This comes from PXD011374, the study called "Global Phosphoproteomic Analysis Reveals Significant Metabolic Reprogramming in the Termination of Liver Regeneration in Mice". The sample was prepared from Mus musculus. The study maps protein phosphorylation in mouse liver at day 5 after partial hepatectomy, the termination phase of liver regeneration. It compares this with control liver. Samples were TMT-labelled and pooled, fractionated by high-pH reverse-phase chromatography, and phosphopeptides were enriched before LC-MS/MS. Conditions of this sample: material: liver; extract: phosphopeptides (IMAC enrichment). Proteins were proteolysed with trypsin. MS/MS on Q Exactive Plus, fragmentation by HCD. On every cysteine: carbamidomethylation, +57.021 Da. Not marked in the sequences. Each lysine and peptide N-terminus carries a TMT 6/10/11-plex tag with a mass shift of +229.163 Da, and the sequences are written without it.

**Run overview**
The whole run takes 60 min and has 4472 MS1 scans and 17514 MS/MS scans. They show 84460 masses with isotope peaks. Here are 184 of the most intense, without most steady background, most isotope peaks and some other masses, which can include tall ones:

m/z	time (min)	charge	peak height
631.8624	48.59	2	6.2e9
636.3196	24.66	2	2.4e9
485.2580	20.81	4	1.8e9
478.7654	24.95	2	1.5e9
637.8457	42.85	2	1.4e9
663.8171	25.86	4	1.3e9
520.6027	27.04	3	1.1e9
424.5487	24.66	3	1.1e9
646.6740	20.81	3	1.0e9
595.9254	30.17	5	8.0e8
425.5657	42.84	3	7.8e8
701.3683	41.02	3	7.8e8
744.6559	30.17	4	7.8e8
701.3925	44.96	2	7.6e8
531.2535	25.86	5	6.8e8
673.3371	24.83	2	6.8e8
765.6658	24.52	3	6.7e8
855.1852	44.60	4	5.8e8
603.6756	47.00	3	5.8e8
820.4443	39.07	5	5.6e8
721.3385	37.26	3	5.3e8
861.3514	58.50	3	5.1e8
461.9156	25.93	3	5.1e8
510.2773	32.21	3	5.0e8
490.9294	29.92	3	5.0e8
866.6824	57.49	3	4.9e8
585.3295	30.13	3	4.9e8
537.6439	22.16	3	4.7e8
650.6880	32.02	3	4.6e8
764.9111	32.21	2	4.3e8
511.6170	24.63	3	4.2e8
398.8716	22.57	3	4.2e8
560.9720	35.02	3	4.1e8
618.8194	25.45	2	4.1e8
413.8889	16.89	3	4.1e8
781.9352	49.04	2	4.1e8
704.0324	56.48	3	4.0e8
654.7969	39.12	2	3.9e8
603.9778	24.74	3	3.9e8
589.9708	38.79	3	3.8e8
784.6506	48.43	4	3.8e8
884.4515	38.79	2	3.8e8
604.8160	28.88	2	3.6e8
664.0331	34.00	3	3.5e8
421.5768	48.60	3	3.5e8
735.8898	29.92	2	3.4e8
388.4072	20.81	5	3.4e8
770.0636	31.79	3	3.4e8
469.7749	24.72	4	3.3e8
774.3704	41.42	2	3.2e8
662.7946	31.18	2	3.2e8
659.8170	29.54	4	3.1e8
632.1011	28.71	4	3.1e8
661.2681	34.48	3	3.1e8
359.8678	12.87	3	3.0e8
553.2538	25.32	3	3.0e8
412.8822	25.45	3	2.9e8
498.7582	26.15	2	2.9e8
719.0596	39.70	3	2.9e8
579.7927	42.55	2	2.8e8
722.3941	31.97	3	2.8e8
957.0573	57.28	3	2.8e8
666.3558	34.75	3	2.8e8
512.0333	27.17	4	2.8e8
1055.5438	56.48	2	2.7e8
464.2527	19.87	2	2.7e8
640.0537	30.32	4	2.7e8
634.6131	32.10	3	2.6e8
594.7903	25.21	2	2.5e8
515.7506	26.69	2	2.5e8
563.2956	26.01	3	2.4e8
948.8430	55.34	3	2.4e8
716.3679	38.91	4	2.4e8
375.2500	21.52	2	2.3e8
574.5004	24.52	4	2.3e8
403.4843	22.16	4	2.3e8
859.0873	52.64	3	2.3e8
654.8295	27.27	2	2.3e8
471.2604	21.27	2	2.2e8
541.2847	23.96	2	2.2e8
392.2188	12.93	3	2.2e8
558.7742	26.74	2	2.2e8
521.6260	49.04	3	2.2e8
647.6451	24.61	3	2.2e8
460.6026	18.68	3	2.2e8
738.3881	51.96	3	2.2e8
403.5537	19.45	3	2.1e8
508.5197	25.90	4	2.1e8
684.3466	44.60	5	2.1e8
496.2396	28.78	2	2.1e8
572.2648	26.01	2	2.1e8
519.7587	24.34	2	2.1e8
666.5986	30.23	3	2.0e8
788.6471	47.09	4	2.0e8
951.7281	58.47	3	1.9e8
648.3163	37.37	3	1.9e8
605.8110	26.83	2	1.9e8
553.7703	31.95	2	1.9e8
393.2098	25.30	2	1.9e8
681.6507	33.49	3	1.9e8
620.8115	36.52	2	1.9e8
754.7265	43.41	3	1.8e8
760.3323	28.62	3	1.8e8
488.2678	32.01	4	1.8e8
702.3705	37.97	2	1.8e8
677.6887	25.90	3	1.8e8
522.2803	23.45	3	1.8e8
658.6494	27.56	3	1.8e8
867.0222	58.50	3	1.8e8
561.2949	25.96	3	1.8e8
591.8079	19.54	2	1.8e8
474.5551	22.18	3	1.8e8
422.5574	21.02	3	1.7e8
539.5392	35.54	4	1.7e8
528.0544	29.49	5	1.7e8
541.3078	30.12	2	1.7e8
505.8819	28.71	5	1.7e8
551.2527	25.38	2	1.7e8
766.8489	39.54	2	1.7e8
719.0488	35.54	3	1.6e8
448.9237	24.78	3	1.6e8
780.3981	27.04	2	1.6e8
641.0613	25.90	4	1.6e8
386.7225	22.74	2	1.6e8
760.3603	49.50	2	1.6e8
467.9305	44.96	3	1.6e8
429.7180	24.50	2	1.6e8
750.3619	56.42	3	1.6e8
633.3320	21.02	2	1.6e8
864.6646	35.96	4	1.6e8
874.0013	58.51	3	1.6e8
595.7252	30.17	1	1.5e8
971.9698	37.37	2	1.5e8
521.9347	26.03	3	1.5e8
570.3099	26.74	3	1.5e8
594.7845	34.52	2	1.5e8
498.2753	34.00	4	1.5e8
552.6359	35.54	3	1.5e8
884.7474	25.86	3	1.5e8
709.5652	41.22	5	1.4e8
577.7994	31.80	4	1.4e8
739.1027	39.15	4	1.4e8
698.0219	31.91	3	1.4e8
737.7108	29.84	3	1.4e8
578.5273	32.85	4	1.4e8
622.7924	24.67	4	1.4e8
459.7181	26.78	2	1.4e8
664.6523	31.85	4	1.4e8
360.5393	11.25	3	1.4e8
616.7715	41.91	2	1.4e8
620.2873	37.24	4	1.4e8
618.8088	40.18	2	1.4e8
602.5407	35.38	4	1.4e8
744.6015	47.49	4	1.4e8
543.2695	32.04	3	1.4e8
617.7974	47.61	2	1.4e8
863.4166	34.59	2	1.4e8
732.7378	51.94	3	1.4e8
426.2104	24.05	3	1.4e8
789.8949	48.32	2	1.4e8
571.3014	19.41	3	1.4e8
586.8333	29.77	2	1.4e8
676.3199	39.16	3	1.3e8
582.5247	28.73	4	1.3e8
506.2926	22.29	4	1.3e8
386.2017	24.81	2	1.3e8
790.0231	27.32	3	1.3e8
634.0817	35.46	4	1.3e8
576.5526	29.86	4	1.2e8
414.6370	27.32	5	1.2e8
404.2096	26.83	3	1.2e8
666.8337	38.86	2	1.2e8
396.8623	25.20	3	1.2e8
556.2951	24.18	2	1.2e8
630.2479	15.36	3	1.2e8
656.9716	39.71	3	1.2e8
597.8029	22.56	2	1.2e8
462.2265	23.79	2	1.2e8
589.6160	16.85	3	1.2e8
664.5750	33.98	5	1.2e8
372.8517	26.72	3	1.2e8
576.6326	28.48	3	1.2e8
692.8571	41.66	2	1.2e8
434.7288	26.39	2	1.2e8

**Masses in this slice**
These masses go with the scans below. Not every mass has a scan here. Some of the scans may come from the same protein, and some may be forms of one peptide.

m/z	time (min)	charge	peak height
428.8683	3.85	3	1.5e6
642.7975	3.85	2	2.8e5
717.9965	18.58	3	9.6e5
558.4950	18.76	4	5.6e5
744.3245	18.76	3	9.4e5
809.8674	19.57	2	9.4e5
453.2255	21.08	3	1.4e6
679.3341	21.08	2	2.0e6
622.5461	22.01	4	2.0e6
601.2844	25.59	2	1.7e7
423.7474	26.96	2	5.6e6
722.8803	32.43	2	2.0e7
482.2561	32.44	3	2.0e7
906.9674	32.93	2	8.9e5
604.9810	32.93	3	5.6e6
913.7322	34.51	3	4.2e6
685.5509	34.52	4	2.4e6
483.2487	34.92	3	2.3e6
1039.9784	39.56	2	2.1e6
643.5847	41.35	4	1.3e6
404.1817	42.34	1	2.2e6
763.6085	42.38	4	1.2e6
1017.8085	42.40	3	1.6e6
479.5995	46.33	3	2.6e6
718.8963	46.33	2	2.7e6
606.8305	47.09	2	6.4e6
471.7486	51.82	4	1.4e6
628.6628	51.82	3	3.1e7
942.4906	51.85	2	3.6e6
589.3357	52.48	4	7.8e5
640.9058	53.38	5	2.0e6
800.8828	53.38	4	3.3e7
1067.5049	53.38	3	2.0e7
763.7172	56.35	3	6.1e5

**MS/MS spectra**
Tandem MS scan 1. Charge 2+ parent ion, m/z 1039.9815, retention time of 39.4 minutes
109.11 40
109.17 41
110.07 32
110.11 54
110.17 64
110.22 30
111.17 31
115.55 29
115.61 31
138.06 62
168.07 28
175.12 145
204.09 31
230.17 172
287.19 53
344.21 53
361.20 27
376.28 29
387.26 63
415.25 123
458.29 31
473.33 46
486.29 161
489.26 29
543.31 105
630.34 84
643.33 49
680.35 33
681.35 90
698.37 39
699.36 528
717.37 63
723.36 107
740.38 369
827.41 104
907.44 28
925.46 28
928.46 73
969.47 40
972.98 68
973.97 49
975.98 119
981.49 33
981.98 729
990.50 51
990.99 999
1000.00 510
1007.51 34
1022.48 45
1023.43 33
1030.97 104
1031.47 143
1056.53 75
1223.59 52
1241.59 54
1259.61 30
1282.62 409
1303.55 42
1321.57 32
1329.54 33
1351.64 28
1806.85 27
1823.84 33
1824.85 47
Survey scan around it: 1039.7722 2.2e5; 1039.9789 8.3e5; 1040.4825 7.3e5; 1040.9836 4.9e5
Fragment assignments:
y(1)	175.12
y(2)	361.20
y(4)	489.26
y(6)	643.33
y(7)	740.38
y(8)	827.41
y(9)	928.46
y(10)	1056.53
y(12)	1282.62
b(1)	287.19
b(2)	344.21
b(3)	415.25
b(4)	486.29
b(5)	543.31
b(6)	630.34
b(9)	1023.43
y(7)-NH3	723.36
y(13)-H3PO4	1351.64
b(7)-H3PO4	699.36
b(9)-H3PO4	925.46
b(12)-H3PO4	1241.59
b(12)-H2O	1321.57
b(18)-H3PO4	1806.85
a(3)	387.26
a(4)	458.29
precursor-H3PO4++	990.99
precursor-H2O++	1030.97
precursor-NH3++	1031.47
cleaved tag	230.17
Possible sequences: {"GGAAGSS[+79.9663]PEQTSPPGGAWR": "firm"}
From: non-specific serine/threonine protein kinase (Mapkapk2, A0A4P3APB9)

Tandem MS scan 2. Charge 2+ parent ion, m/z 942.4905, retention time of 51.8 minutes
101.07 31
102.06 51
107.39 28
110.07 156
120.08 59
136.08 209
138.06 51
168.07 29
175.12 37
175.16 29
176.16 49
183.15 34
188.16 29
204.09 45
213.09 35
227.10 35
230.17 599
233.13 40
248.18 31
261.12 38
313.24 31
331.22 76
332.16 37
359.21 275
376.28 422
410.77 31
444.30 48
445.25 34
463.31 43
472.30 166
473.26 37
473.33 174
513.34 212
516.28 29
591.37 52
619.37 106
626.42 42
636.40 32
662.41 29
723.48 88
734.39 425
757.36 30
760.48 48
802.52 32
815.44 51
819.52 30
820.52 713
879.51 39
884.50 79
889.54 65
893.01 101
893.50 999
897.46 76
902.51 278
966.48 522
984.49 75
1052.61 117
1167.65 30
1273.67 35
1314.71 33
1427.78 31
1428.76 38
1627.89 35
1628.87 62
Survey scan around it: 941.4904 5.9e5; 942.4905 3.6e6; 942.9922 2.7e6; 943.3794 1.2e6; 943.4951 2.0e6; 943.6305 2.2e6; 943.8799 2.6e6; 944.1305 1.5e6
Fragment assignments:
y(1)	376.28
y(2)	513.34
y(3)	626.42
y(4)	723.48
y(5)	820.52
y(5)++	410.77
b(1)	359.21
b(2)	472.30
b(3)	619.37
b(4)	734.39
b(5)	897.46
y(6)-H3PO4	889.54
y(7)-H3PO4	1052.61
y(9)-H3PO4	1314.71
y(10)-H3PO4	1427.78
b(6)-H3PO4	966.48
b(9)-H3PO4	1273.67
a(1)	331.22
a(2)	444.30
a(3)	591.37
precursor-H3PO4++	893.50
int. PPLH	445.25
immonium E	102.06
immonium H	110.07
immonium F	120.08
immonium Y	136.08
cleaved tag	230.17
Possible sequences: {"ELFDYS[+79.9663]PPLHK": "firm"}
From: Bcl-2-associated transcription factor 1 (Bclaf1, Q8K019)

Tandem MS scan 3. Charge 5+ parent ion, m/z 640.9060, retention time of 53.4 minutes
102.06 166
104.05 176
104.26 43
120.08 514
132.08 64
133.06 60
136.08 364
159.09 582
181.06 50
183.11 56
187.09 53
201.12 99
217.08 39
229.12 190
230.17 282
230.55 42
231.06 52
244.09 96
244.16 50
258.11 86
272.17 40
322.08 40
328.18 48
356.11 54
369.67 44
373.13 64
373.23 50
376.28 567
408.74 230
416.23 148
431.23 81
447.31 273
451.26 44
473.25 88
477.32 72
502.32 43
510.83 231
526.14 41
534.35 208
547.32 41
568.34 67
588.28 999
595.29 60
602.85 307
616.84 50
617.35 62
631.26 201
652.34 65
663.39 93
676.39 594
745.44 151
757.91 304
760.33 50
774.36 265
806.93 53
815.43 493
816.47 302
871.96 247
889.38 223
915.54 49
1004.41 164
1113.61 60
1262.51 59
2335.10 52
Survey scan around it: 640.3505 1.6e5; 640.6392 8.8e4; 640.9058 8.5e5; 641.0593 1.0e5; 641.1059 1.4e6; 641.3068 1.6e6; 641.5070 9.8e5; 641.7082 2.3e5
Fragment assignments:
y(1)	376.28
y(2)	447.31
y(3)	534.35
y(4)	663.39
y(5)++	510.83
y(6)++	568.34
b(2)	416.23
b(3)	473.25
b(4)	588.28
b(5)	774.36
b(6)	889.38
b(7)	1004.41
y(5)-NH3++	502.32
y(7)-H3PO4++	602.85
y(8)-H3PO4++	676.39
y(9)-H3PO4++	757.91
y(10)-H3PO4++	815.43
y(11)-H3PO4++	871.96
int. EV-CO	201.12
int. ES	217.08
int. EV	229.12
int. DD	231.06
int. DQ	244.09
int. QE	258.11
int. VLD	328.18
int. DQE	373.13
immonium E	102.06
immonium F	120.08
immonium Y	136.08
immonium W	159.09
cleaved tag	230.17
Possible sequences: {"ADGDWDDQEVLDYFS[+79.9663]DKESAK": "firm"}
From: Bcl-2-associated transcription factor 1 (Bclaf1, Q8K019)

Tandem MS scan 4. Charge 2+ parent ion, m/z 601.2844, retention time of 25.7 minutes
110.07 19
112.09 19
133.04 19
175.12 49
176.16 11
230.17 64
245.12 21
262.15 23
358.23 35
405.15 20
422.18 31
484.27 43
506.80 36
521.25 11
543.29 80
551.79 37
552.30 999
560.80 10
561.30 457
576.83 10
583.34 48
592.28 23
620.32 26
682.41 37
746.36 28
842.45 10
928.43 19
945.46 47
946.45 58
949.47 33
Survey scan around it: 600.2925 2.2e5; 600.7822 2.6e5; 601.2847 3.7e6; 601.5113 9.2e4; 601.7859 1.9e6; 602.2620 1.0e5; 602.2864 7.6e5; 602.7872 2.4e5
Fragment assignments:
y(1)	175.12
y(2)	262.15
y(3)	422.18
y(4)	521.25
y(5)	620.32
b(1)	358.23
y(2)-NH3	245.12
y(3)-NH3	405.15
y(7)-H3PO4	746.36
b(3)-H3PO4	484.27
b(4)-H3PO4	583.34
b(5)-H3PO4	682.41
b(6)-H3PO4	842.45
precursor-H3PO4++	552.30
precursor-H2O++	592.28
immonium R-NH3	112.09
immonium C(cam)	133.04
cleaved tag	230.17
Possible sequences: {"QGS[+79.9663]VVCSR": "firm"}
From: FERM domain-containing protein 8 (Frmd8, Q3UFK8)

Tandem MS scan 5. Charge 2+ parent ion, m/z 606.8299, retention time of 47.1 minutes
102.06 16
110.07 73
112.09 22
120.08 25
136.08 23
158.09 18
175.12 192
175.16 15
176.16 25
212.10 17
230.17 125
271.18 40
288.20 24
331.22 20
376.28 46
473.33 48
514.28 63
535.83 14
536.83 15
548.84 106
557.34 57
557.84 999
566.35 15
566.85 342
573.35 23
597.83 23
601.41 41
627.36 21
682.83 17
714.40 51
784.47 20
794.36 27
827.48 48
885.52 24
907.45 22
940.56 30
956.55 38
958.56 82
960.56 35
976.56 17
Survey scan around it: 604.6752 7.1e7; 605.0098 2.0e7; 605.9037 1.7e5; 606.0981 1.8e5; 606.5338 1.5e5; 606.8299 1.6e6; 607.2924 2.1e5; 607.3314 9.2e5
Fragment assignments:
y(1)	175.12
y(2)	288.20
y(5)	601.41
b(1)	331.22
y(1)-NH3	158.09
y(2)-NH3	271.18
y(7)-H3PO4	784.47
b(3)-H3PO4	514.28
b(4)-H3PO4	627.36
b(5)-H3PO4	714.40
b(5)-H2O	794.36
b(6)-H3PO4	827.48
b(6)-H2O	907.45
b(7)-H3PO4	940.56
precursor-H3PO4++	557.84
precursor-H2O++	597.83
immonium R-NH3	112.09
cleaved tag	230.17
Possible sequences: {"TNS[+79.9663]LSLIR": "firm"}
From: Hyccin 2 (Hycc2, Q8C729)

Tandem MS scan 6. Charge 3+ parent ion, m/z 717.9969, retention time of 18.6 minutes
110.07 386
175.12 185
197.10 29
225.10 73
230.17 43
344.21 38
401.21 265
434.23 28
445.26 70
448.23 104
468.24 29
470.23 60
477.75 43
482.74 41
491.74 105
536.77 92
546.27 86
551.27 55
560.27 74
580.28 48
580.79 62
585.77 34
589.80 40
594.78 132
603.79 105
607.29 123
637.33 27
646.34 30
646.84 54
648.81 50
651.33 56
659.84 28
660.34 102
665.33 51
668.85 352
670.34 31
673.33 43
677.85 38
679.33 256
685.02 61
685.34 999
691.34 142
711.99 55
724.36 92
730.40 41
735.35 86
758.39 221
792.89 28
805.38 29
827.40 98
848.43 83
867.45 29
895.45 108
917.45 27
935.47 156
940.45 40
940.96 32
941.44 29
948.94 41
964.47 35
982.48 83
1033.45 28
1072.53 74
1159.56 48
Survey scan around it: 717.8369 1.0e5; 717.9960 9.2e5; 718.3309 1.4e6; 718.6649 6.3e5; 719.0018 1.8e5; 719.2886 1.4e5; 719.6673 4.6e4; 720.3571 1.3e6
Fragment assignments: no ion series assigned
Possible sequences: unassigned

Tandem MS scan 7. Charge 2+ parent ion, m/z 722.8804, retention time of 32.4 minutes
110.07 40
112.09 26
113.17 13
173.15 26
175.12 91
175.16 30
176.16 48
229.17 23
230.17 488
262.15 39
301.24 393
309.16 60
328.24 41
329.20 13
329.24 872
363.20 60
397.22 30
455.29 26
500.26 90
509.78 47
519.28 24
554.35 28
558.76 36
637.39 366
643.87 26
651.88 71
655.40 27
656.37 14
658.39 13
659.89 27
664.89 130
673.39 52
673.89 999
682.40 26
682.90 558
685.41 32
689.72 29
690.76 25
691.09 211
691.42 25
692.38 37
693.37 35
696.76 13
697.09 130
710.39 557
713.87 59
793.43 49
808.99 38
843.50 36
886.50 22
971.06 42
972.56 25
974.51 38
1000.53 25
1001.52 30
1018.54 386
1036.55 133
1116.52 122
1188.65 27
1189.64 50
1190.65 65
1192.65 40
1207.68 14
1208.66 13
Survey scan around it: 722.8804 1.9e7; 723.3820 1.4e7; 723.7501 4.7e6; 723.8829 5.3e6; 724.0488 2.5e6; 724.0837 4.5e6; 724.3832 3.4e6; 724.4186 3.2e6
Fragment assignments:
y(1)	175.12
y(2)	262.15
y(3)	363.20
y(4)	500.26
y(6)	710.39
y(9)	1116.52
y(9)++	558.76
b(1)	329.24
b(3)	554.35
y(6)-H2O	692.38
y(6)-NH3	693.37
y(7)-H3PO4	793.43
y(7)-H3PO4++	397.22
y(9)-H3PO4	1018.54
y(9)-H3PO4++	509.78
b(4)-H3PO4	637.39
a(1)	301.24
precursor-H3PO4++	673.89
precursor-H2O++	713.87
immonium H	110.07
immonium R-NH3	112.09
cleaved tag	230.17
Possible sequences: {"VPQT[+79.9663]PLHTSR": "firm"}
From: non-specific serine/threonine protein kinase (Mapkapk2, A0A4P3APB9)

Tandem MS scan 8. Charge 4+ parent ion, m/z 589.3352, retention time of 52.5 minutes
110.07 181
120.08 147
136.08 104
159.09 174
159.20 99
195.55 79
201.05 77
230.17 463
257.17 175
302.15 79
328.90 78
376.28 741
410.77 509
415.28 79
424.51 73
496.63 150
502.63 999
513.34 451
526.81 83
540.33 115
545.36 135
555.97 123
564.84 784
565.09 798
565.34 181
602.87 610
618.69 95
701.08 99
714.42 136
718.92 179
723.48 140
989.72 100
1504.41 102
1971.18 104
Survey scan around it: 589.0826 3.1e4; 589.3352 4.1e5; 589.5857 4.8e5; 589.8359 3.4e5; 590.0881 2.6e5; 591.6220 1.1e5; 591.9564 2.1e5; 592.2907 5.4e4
Relative to scan 2, this peptide measures about 470.35 Da heavier. Shared peaks include that scan's y(1), y(2), y(4) and y(5)++.
Fragment assignments:
y(1)	376.28
y(2)	513.34
y(2)++	257.17
y(4)	723.48
y(5)++	410.77
b(3)++	415.28
b(5)++	545.36
b(6)++	602.87
y(7)-H3PO4++	526.81
b(8)-H3PO4++	718.92
precursor-H3PO4++++	564.84
immonium H	110.07
immonium F	120.08
immonium Y	136.08
cleaved tag	230.17
precursor-H3PO4++++ isotope	565.09
Possible sequences: {"LKELFDYS[+79.9663]PPLHK": "firm"}
From: Bcl-2-associated transcription factor 1 (Bclaf1, Q8K019)

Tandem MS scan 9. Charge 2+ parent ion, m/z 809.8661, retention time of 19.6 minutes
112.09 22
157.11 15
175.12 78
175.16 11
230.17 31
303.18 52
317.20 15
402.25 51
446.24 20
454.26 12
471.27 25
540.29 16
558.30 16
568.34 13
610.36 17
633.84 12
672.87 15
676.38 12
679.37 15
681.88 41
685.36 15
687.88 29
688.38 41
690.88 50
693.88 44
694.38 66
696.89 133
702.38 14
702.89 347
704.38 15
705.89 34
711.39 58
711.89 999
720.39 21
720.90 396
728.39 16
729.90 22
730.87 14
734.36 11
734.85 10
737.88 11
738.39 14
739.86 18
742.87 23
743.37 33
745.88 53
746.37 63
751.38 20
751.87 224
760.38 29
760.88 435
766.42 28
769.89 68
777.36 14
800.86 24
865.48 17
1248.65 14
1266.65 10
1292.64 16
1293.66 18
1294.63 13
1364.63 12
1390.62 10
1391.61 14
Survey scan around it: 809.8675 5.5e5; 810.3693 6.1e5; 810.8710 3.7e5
Fragment assignments:
y(1)	175.12
y(3)	303.18
y(4)	402.25
b(1)	317.20
b(2)	454.26
b(3)	610.36
b(4)	777.36
y(1)-H2O	157.11
y(5)-H3PO4	471.27
y(6)-H3PO4	558.30
b(5)-H3PO4	766.42
b(6)-H3PO4	865.48
precursor-H3PO4++	760.88
precursor-H2O++	800.86
immonium R-NH3	112.09
cleaved tag	230.17
Possible sequences: {"SHRS[+79.9663]SVSS[+79.9663]VGAR": "fair", "SHRS[+79.9663]SVS[+79.9663]SVGAR": "speculative", "SHRSS[+79.9663]VSS[+79.9663]VGAR": "speculative"}
From: FERM domain-containing protein 8 (Frmd8, Q3UFK8)

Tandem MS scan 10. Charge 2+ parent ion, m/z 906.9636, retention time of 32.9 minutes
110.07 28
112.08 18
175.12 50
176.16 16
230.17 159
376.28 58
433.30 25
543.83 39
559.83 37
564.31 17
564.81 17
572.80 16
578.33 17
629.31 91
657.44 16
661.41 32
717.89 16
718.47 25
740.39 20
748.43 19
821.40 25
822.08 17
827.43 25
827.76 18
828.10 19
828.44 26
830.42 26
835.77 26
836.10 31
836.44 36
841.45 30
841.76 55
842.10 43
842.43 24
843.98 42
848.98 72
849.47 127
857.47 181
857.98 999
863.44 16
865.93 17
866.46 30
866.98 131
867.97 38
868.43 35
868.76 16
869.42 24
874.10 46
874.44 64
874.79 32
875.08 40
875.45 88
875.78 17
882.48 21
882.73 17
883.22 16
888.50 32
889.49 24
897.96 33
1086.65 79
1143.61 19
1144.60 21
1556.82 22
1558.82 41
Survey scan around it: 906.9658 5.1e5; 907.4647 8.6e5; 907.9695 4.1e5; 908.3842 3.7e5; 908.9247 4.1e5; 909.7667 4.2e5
Fragment assignments:
y(1)	376.28
y(2)	433.30
y(5)	718.47
y(8)	1086.65
y(8)++	543.83
y(9)-H3PO4++	578.33
b(4)-H3PO4	629.31
precursor-H3PO4++	857.98
precursor-H2O++	897.96
Possible sequences: {"SNES[+79.9663]PRDSVVGK": "good"}
From: Hyccin 2 (Hycc2, Q8C729)

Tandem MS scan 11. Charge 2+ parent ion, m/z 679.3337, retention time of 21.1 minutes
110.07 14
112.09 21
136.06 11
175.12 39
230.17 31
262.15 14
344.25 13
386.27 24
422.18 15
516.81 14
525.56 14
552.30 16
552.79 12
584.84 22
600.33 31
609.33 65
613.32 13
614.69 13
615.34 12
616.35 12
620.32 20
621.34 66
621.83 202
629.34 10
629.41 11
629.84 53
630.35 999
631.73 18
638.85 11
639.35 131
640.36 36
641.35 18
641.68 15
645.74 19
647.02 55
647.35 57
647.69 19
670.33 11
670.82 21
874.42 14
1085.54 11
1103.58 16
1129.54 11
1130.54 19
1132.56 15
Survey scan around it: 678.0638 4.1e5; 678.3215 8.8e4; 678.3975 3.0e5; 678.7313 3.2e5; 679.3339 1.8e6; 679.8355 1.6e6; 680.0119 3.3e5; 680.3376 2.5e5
Relative to scan 4, this peptide measures about 156.10 Da heavier. Shared peaks include that scan's y(1), y(2), y(3) and y(5).
Fragment assignments:
y(1)	175.12
y(2)	262.15
y(3)	422.18
y(5)	620.32
b(1)	386.27
y(8)-H3PO4	874.42
precursor-H3PO4++	630.35
precursor-H2O++	670.33
precursor-NH3++	670.82
immonium R-NH3	112.09
cleaved tag	230.17
Possible sequences: {"RQGS[+79.9663]VVCSR": "firm"}
From: FERM domain-containing protein 8 (Frmd8, Q3UFK8)

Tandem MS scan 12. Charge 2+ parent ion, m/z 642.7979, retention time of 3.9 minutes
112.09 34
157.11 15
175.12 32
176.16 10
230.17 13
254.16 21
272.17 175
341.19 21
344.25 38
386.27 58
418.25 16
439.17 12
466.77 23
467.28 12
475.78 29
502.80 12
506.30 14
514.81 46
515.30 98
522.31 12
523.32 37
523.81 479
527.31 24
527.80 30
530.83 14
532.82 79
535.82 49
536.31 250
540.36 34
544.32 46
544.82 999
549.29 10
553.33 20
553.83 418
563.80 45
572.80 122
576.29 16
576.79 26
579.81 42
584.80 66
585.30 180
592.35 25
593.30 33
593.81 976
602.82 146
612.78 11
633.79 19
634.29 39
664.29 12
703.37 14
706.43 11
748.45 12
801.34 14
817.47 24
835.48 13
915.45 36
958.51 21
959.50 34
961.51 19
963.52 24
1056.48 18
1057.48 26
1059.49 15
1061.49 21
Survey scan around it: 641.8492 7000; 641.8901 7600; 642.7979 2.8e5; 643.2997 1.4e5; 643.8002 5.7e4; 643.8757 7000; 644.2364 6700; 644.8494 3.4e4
Fragment assignments:
y(1)	175.12
y(2)	272.17
y(3)	439.17
b(1)	386.27
y(1)-H2O	157.11
y(2)-H2O	254.16
y(3)-H3PO4	341.19
y(5)-H3PO4	664.29
b(2)-NH3	506.30
b(3)-H3PO4	592.35
b(4)-H3PO4	748.45
b(5)-H3PO4	915.45
precursor-H3PO4++	593.81
precursor-H2O++	633.79
precursor-NH3++	634.29
immonium R-NH3	112.09
cleaved tag	230.17
Possible sequences: {"RHS[+79.9663]RS[+79.9663]PR": "firm"}
From: Bcl-2-associated transcription factor 1 (Bclaf1, Q8K019)

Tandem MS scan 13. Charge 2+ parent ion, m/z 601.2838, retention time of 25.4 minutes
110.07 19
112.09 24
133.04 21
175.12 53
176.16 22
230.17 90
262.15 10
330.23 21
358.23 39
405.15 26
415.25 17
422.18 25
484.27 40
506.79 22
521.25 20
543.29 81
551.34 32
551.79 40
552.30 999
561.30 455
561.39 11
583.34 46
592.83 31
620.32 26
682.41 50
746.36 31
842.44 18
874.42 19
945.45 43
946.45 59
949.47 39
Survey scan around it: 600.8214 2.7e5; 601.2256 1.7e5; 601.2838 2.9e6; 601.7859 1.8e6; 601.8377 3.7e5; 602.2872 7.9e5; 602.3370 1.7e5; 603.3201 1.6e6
Same precursor as scan 4 and at about the same time. The peaks in common include that scan's b(1), y(1), y(2), y(3), y(4) and y(5).
Fragment assignments:
y(1)	175.12
y(2)	262.15
y(3)	422.18
y(4)	521.25
y(5)	620.32
b(1)	358.23
b(2)	415.25
y(3)-NH3	405.15
y(7)-H3PO4	746.36
b(3)-H3PO4	484.27
b(4)-H3PO4	583.34
b(5)-H3PO4	682.41
b(6)-H3PO4	842.44
a(1)	330.23
precursor-H3PO4++	552.30
immonium R-NH3	112.09
immonium C(cam)	133.04
cleaved tag	230.17
Possible sequences: {"QGS[+79.9663]VVCSR": "firm"}
From: FERM domain-containing protein 8 (Frmd8, Q3UFK8)

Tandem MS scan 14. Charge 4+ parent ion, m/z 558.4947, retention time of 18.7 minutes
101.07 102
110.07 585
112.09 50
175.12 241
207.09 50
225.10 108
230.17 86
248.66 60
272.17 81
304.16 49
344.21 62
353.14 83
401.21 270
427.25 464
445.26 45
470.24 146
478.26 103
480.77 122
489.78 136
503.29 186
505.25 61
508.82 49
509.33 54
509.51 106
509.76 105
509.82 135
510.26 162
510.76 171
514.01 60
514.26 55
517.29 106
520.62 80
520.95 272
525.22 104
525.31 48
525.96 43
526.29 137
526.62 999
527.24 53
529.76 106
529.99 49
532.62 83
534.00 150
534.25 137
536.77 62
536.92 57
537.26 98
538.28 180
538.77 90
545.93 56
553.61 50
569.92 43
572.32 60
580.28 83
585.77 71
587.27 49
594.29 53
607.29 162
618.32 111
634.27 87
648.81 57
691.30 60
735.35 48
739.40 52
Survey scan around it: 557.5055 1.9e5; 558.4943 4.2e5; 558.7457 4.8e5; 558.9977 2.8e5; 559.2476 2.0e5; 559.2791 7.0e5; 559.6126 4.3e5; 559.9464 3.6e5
Fragment assignments:
y(1)	175.12
y(2)	304.16
y(3)	401.21
y(5)++	353.14
b(1)	344.21
b(2)	525.22
y(4)-H3PO4	470.24
y(5)-H3PO4	607.29
y(6)-H3PO4	735.35
y(9)-H3PO4++	536.77
y(10)-H3PO4++	580.28
y(11)-H3PO4++	648.81
b(2)-H3PO4	427.25
b(4)-H2O	691.30
b(5)-H3PO4	739.40
b(9)-H2O++	634.27
a(3)	594.29
precursor-H3PO4++++	534.00
immonium Q	101.07
immonium H	110.07
immonium R-NH3	112.09
cleaved tag	230.17
precursor-H3PO4++++ isotope	534.25
Possible sequences: {"NT[+79.9663]PSQHSHSIQHS[+79.9663]PER": "good", "NTPS[+79.9663]QHSHSIQHS[+79.9663]PER": "speculative"}
From: Bcl-2-associated transcription factor 1 (Bclaf1, Q8K019)

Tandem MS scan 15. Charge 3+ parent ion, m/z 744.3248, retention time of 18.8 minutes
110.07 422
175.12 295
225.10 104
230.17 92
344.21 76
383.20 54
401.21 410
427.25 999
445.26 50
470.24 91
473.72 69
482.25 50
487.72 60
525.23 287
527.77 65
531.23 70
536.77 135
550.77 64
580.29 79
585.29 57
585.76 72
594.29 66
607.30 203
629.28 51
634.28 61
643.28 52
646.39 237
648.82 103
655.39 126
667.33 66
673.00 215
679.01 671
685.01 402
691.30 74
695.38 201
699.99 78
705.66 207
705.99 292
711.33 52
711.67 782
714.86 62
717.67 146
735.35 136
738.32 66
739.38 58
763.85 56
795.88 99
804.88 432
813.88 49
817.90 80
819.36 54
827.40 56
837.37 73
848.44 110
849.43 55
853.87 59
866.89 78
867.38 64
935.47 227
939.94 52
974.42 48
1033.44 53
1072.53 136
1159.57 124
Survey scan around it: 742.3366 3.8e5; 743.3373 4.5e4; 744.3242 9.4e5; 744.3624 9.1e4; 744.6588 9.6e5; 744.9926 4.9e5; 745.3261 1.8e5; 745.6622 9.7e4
Same neutral mass as scan 14, in a different charge state and at about the same time. Shared peaks include that scan's b(1), b(2), y(1) and y(3).
Fragment assignments:
y(1)	175.12
y(3)	401.21
y(7)++	473.72
y(8)	1033.44
y(9)++	585.76
y(10)++	629.28
y(14)++	853.87
b(1)	344.21
b(2)	525.23
b(5)	837.37
b(6)	974.42
b(6)++	487.72
b(7)++	531.23
b(9)++	643.28
b(11)++	763.85
y(3)-H2O	383.20
y(4)-H3PO4	470.24
y(5)-H3PO4	607.30
y(6)-H3PO4	735.35
y(7)-H3PO4	848.44
y(8)-H3PO4	935.47
y(9)-H3PO4	1072.53
y(9)-H3PO4++	536.77
y(10)-H3PO4	1159.57
y(10)-H3PO4++	580.29
y(11)-H3PO4++	648.82
y(14)-H3PO4++	804.88
b(2)-H3PO4	427.25
b(4)-H2O	691.30
b(5)-H3PO4	739.38
b(5)-H2O	819.36
b(7)-H3PO4++	482.25
b(8)-H3PO4++	550.77
b(9)-H2O++	634.28
b(11)-H3PO4++	714.86
b(13)-H3PO4++	866.89
a(3)	594.29
precursor-H3PO4+++	711.67
precursor-H2O+++	738.32
int. HS	225.10
immonium H	110.07
cleaved tag	230.17
Possible sequences: {"NT[+79.9663]PSQHSHSIQHS[+79.9663]PER": "firm"}
From: Bcl-2-associated transcription factor 1 (Bclaf1, Q8K019)

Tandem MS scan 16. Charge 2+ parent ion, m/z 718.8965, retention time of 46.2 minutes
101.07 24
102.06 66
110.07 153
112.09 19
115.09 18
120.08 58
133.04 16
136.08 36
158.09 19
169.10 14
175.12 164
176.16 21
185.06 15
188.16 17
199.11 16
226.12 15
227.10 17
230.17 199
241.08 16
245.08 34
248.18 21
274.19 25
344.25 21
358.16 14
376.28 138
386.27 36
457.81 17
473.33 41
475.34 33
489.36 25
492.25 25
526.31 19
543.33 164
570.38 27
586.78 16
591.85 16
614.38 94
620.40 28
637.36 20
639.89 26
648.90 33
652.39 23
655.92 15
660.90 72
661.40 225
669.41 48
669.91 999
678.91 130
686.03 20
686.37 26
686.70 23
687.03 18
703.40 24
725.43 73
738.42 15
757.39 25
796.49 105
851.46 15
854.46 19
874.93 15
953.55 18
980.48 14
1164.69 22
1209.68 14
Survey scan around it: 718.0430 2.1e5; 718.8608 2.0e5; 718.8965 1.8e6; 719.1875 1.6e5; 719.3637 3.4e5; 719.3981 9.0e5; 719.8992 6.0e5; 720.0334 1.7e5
Fragment assignments:
y(1)	175.12
y(5)	543.33
b(1)	386.27
b(3)	614.38
y(1)-NH3	158.09
y(5)-NH3	526.31
y(7)-H3PO4	725.43
y(9)-H3PO4	953.55
b(5)-H3PO4	796.49
b(9)-H3PO4	1164.69
precursor-H3PO4++	669.91
immonium R-NH3	112.09
cleaved tag	230.17
Possible sequences: {"RIDIS[+79.9663]PSALR": "good"}
From: Bcl-2-associated transcription factor 1 (Bclaf1, Q8K019)

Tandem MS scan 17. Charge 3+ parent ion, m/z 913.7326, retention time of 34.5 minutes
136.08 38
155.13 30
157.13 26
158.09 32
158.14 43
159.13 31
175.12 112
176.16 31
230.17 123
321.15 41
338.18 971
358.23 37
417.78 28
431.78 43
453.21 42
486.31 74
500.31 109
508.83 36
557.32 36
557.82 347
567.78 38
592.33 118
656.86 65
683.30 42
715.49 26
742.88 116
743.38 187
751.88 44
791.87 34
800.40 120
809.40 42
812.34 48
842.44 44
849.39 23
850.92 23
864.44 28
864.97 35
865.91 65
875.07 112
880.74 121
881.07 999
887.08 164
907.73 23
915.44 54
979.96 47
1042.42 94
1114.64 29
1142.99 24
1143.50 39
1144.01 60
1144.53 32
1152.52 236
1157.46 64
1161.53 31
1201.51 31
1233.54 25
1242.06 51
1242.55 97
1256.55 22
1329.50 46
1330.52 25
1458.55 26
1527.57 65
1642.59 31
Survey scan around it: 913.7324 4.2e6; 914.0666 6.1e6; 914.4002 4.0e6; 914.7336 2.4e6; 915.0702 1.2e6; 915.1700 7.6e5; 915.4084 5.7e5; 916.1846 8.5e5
Fragment assignments:
y(1)	175.12
y(2)	338.18
y(3)	453.21
y(5)	683.30
y(6)	812.34
y(9)	1157.46
y(11)	1329.50
y(12)	1458.55
b(1)	358.23
b(2)	715.49
b(3)++	431.78
b(4)++	500.31
b(5)	1114.64
b(5)++	557.82
b(9)++	791.87
b(10)++	849.39
b(16)++	1201.51
y(1)-NH3	158.09
y(2)-NH3	321.15
y(13)-H3PO4	1527.57
y(14)-H3PO4	1642.59
b(6)-H3PO4++	592.33
b(7)-H3PO4++	656.86
b(9)-H3PO4++	742.88
b(10)-H3PO4++	800.40
b(11)-H3PO4++	850.92
b(12)-H3PO4++	915.44
b(13)-H3PO4++	979.96
b(16)-H3PO4++	1152.52
precursor-H3PO4+++	881.07
precursor-H2O+++	907.73
immonium Y	136.08
cleaved tag	230.17
b(9)-H3PO4++ isotope	743.38
Possible sequences: {"QKFHDS[+79.9663]EGDDTEETEDYR": "firm"}
From: Bcl-2-associated transcription factor 1 (Bclaf1, Q8K019)

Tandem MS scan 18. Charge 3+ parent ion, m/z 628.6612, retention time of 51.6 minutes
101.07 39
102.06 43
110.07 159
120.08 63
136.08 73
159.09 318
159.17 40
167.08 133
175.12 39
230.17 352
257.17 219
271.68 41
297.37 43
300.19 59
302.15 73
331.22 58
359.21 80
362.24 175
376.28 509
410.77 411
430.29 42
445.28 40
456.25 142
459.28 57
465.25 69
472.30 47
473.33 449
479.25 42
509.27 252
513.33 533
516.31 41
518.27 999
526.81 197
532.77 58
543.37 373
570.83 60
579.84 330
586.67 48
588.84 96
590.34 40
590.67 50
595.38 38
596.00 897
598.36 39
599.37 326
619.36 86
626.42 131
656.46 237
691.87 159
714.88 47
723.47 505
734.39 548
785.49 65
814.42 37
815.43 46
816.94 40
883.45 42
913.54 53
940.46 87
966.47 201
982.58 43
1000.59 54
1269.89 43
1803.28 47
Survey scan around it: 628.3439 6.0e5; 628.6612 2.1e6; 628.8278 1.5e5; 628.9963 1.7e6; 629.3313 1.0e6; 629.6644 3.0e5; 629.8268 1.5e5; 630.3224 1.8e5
Same neutral mass as scan 2, in a different charge state and at about the same time. The peaks in common include that scan's b(2), b(3), b(4), y(1), y(2), y(3), y(4) and y(5)++.
Fragment assignments:
y(1)	376.28
y(2)	513.33
y(2)++	257.17
y(3)	626.42
y(4)	723.47
y(4)++	362.24
y(5)++	410.77
b(1)	359.21
b(2)	472.30
b(3)	619.36
b(4)	734.39
y(6)-H3PO4++	445.28
y(7)-H3PO4++	526.81
b(6)-H3PO4	966.47
a(1)	331.22
precursor-H3PO4+++	596.00
immonium E	102.06
immonium H	110.07
immonium F	120.08
immonium Y	136.08
cleaved tag	230.17
Possible sequences: {"ELFDYS[+79.9663]PPLHK": "firm"}
From: Bcl-2-associated transcription factor 1 (Bclaf1, Q8K019)

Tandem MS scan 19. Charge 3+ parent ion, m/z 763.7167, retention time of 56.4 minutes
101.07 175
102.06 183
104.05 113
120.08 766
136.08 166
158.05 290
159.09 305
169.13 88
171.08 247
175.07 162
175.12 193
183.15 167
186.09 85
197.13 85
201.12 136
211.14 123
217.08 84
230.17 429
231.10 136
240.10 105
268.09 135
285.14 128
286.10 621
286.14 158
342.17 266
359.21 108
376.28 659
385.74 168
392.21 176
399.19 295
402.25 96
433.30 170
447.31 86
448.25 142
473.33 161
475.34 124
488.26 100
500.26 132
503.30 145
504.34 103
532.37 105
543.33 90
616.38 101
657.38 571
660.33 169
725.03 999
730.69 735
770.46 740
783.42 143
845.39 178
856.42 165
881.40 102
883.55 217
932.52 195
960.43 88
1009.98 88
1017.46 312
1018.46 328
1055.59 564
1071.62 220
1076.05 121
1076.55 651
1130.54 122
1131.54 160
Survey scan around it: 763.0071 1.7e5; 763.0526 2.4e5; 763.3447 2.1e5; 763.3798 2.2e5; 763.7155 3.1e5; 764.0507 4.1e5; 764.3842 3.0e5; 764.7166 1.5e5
Fragment assignments:
y(1)	175.12
y(4)	402.25
y(5)	503.30
y(6)	616.38
y(9)	932.52
b(5)	881.40
b(5)-H3PO4	783.42
immonium Q	101.07
immonium E	102.06
immonium F	120.08
cleaved tag	230.17
Possible sequences: {"QIS[+79.9663]QDFSELSTQLTGVAR": "good"}
From: Vacuolar fusion protein MON1 homolog A (Mon1a, Q6PDG8)

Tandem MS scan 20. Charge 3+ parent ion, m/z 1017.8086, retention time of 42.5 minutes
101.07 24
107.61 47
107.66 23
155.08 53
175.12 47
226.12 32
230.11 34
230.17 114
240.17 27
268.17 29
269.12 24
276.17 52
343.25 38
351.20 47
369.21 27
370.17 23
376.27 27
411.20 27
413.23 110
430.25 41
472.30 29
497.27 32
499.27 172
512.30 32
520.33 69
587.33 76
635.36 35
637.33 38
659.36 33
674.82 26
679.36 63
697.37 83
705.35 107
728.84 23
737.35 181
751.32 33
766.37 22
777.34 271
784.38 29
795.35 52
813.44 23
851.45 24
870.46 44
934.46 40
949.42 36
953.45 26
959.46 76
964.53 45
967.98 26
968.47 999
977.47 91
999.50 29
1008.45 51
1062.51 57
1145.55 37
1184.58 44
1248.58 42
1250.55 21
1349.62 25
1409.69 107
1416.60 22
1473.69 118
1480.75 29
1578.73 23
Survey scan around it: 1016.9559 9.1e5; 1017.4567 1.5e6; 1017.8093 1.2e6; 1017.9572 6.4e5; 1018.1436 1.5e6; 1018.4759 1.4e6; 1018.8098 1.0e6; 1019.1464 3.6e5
Fragment assignments:
y(1)	175.12
y(2)	276.17
y(3)	413.23
y(4)	512.30
y(5)	659.36
y(8)	934.46
y(11)	1248.58
y(14)	1473.69
y(14)++	737.35
b(2)	430.25
b(5)	795.35
b(7)	949.42
b(8)	1062.51
b(13)	1578.73
y(7)-CH4SO	813.44
y(8)-CH4SO	870.46
y(9)-CH4SO	999.50
y(11)-CH4SO	1184.58
y(14)-CH4SO	1409.69
y(14)-CH4SO++	705.35
y(14)-NH3++	728.84
b(3)-H3PO4	499.27
b(5)-H3PO4	697.37
b(5)-H2O	777.34
b(7)-H3PO4	851.45
b(8)-H3PO4	964.53
b(9)-H2O	1145.55
b(13)-H3PO4	1480.75
int. PGA	226.12
int. PGL	268.17
int. TPGL	369.21
int. PGAGQ	411.20
int. PGLTQ	497.27
immonium Q	101.07
cleaved tag	230.17
Possible sequences: {"AES[+79.9663]PTPGLTQGTEPGAGQEGAM[+15.9949]FVHTR": "firm"}
From: Vacuolar fusion protein MON1 homolog A (Mon1a, Q6PDG8)

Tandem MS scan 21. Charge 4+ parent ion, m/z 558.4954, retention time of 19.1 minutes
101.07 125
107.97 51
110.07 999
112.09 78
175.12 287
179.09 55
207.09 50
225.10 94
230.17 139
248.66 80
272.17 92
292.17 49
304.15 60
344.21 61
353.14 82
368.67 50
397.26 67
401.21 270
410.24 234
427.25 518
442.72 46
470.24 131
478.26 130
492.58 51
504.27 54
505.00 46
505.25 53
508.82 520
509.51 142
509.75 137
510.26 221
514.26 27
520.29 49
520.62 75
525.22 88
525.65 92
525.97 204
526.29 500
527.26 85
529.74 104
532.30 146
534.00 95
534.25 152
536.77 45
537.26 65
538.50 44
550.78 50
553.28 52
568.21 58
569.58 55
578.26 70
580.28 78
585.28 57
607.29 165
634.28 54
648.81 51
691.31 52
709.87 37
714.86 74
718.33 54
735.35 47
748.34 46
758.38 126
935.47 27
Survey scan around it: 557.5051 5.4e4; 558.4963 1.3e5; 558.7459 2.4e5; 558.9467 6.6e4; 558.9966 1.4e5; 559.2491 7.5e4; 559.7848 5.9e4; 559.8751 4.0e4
Same neutral mass as scan 15, in a different charge state and at about the same time. The peaks in common include that scan's b(1), b(2), y(1) and y(3).
Fragment assignments:
y(1)	175.12
y(3)	401.21
y(4)	568.21
y(5)++	353.14
y(14)+++	569.58
b(1)	344.21
b(2)	525.22
y(4)-H3PO4	470.24
y(5)-H3PO4	607.29
y(5)-H3PO4++	304.15
y(6)-H3PO4	735.35
y(8)-H3PO4	935.47
y(9)-H3PO4++	536.77
y(10)-H3PO4++	580.28
y(11)-H3PO4++	648.81
b(2)-H3PO4	427.25
b(4)-H2O	691.31
b(8)-H3PO4++	550.78
b(9)-H2O++	634.28
b(11)-H3PO4++	714.86
precursor-H3PO4++++	534.00
int. HS-H2O	207.09
int. HS	225.10
immonium Q	101.07
immonium H	110.07
immonium R-NH3	112.09
cleaved tag	230.17
precursor-H3PO4++++ isotope	534.25
Possible sequences: {"NT[+79.9663]PSQHSHSIQHS[+79.9663]PER": "firm"}
From: Bcl-2-associated transcription factor 1 (Bclaf1, Q8K019)

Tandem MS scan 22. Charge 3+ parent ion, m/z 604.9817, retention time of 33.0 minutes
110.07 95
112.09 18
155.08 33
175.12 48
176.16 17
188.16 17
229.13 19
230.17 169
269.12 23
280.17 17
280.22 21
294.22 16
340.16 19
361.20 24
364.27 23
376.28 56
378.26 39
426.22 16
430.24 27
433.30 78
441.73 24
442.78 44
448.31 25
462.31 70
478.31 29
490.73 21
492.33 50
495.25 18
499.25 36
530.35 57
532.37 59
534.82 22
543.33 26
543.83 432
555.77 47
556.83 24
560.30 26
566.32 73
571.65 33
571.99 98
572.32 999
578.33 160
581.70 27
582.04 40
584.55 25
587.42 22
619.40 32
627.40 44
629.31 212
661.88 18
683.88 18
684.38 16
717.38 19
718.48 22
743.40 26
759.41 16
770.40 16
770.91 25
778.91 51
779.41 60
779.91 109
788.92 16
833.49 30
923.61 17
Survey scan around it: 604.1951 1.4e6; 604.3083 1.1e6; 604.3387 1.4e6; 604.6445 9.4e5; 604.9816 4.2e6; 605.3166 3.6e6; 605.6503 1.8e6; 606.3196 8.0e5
The same neutral mass as scan 10, at another charge and at about the same time. Recurring here: that scan's y(1), y(2) and y(8)++.
Fragment assignments:
y(1)	376.28
y(2)	433.30
y(3)	532.37
y(6)	833.49
y(8)++	543.83
b(3)	560.30
b(6)++	490.73
y(8)-H2O++	534.82
b(4)-H3PO4	629.31
b(6)-H3PO4++	441.73
b(7)-H3PO4++	499.25
precursor-H3PO4+++	572.32
immonium R-NH3	112.09
cleaved tag	230.17
Possible sequences: {"SNES[+79.9663]PRDSVVGK": "firm"}
From: Hyccin 2 (Hycc2, Q8C729)

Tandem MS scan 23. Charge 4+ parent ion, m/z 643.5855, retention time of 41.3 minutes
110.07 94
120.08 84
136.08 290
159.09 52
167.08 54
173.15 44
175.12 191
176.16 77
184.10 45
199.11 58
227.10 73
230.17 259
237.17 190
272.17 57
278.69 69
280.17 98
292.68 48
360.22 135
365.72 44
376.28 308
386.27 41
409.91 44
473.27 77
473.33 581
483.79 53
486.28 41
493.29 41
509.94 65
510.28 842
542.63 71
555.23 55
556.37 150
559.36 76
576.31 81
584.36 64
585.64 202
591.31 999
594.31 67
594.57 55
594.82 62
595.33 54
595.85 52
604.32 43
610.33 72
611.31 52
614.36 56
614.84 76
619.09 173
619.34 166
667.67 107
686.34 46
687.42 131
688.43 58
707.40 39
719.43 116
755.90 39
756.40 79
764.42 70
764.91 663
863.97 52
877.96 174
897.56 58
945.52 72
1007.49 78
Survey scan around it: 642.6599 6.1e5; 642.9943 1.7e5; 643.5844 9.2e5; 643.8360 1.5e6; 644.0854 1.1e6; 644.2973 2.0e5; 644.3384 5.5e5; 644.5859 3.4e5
Fragment assignments:
y(1)	376.28
y(2)	473.33
y(2)++	237.17
b(6)++	614.36
b(6)+++	409.91
b(7)++	707.40
b(8)++	764.91
b(8)+++	510.28
b(9)+++	542.63
b(10)++	877.96
b(10)+++	585.64
y(3)-H3PO4	556.37
y(3)-H3PO4++	278.69
y(4)-H3PO4	719.43
y(4)-H3PO4++	360.22
y(6)-H3PO4	945.52
y(6)-H3PO4++	473.27
b(8)-H2O++	755.90
b(8)-NH3++	756.40
precursor-H3PO4++++	619.09
int. PE-CO	199.11
int. PE	227.10
int. PKE	584.36
immonium Y	136.08
immonium W	159.09
cleaved tag	230.17
precursor-H3PO4++++ isotope	619.34
Possible sequences: {"RPKEEEWDPEYT[+79.9663]PK": "firm"}
From: Bcl-2-associated transcription factor 1 (Bclaf1, Q8K019)

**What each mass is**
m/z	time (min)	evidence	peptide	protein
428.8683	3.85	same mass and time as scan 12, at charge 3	RHS[+79.9663]RS[+79.9663]PR	Bclaf1
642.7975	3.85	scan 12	RHS[+79.9663]RS[+79.9663]PR	Bclaf1
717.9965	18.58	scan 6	no label	-
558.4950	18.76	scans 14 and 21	NT[+79.9663]PSQHSHSIQHS[+79.9663]PER	Bclaf1
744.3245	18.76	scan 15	NT[+79.9663]PSQHSHSIQHS[+79.9663]PER	Bclaf1
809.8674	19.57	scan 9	SHRS[+79.9663]SVSS[+79.9663]VGAR (site uncertain)	Frmd8
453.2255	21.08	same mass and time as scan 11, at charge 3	RQGS[+79.9663]VVCSR	Frmd8
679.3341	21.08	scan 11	RQGS[+79.9663]VVCSR	Frmd8
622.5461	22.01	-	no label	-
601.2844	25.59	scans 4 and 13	QGS[+79.9663]VVCSR	Frmd8
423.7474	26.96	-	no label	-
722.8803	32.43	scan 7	VPQT[+79.9663]PLHTSR	Mapkapk2
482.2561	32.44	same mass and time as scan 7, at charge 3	VPQT[+79.9663]PLHTSR	Mapkapk2
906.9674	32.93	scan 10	SNES[+79.9663]PRDSVVGK	Hycc2
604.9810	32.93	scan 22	SNES[+79.9663]PRDSVVGK	Hycc2
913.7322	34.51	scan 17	QKFHDS[+79.9663]EGDDTEETEDYR	Bclaf1
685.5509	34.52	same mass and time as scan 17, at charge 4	QKFHDS[+79.9663]EGDDTEETEDYR	Bclaf1
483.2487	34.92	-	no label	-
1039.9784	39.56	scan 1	GGAAGSS[+79.9663]PEQTSPPGGAWR	Mapkapk2
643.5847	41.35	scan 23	RPKEEEWDPEYT[+79.9663]PK	Bclaf1
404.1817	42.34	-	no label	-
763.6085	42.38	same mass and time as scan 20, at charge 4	AES[+79.9663]PTPGLTQGTEPGAGQEGAM[+15.9949]FVHTR	Mon1a
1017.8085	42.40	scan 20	AES[+79.9663]PTPGLTQGTEPGAGQEGAM[+15.9949]FVHTR	Mon1a
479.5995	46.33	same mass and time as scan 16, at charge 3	RIDIS[+79.9663]PSALR	Bclaf1
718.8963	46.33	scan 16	RIDIS[+79.9663]PSALR	Bclaf1
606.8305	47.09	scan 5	TNS[+79.9663]LSLIR	Hycc2
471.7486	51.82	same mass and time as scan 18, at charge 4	ELFDYS[+79.9663]PPLHK	Bclaf1
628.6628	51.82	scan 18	ELFDYS[+79.9663]PPLHK	Bclaf1
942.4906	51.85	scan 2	ELFDYS[+79.9663]PPLHK	Bclaf1
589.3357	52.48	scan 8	LKELFDYS[+79.9663]PPLHK	Bclaf1
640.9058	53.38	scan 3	ADGDWDDQEVLDYFS[+79.9663]DKESAK	Bclaf1
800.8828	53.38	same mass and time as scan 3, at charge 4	ADGDWDDQEVLDYFS[+79.9663]DKESAK	Bclaf1
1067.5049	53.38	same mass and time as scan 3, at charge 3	ADGDWDDQEVLDYFS[+79.9663]DKESAK	Bclaf1
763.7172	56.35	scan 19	QIS[+79.9663]QDFSELSTQLTGVAR	Mon1a

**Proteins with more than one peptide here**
- Scans 1 and 7: 2 peptides of non-specific serine/threonine protein kinase (Mapkapk2, A0A4P3APB9). These scans cover residues 6-24 and 364-373 of its 433 residues.
- Scans 2, 3, 8, 12, 14, 15, 16, 17, 18, 21 and 23: 8 peptides of Bcl-2-associated transcription factor 1 (Bclaf1, Q8K019). These scans cover residues 100-106, 255-270, 369-407, 503-515, 652-661 and 828-841 of its 919 residues.
- Scans 4, 9, 11 and 13: 3 peptides of FERM domain-containing protein 8 (Frmd8, Q3UFK8). These scans cover residues 17-28 and 406-414 of its 466 residues.
- Scans 5, 10 and 22: 2 peptides of Hyccin 2 (Hycc2, Q8C729). These scans cover residues 395-406 and 440-447 of its 530 residues.
- Scans 19 and 20: 2 peptides of Vacuolar fusion protein MON1 homolog A (Mon1a, Q6PDG8). These scans cover residues 29-55 and 89-106 of its 556 residues.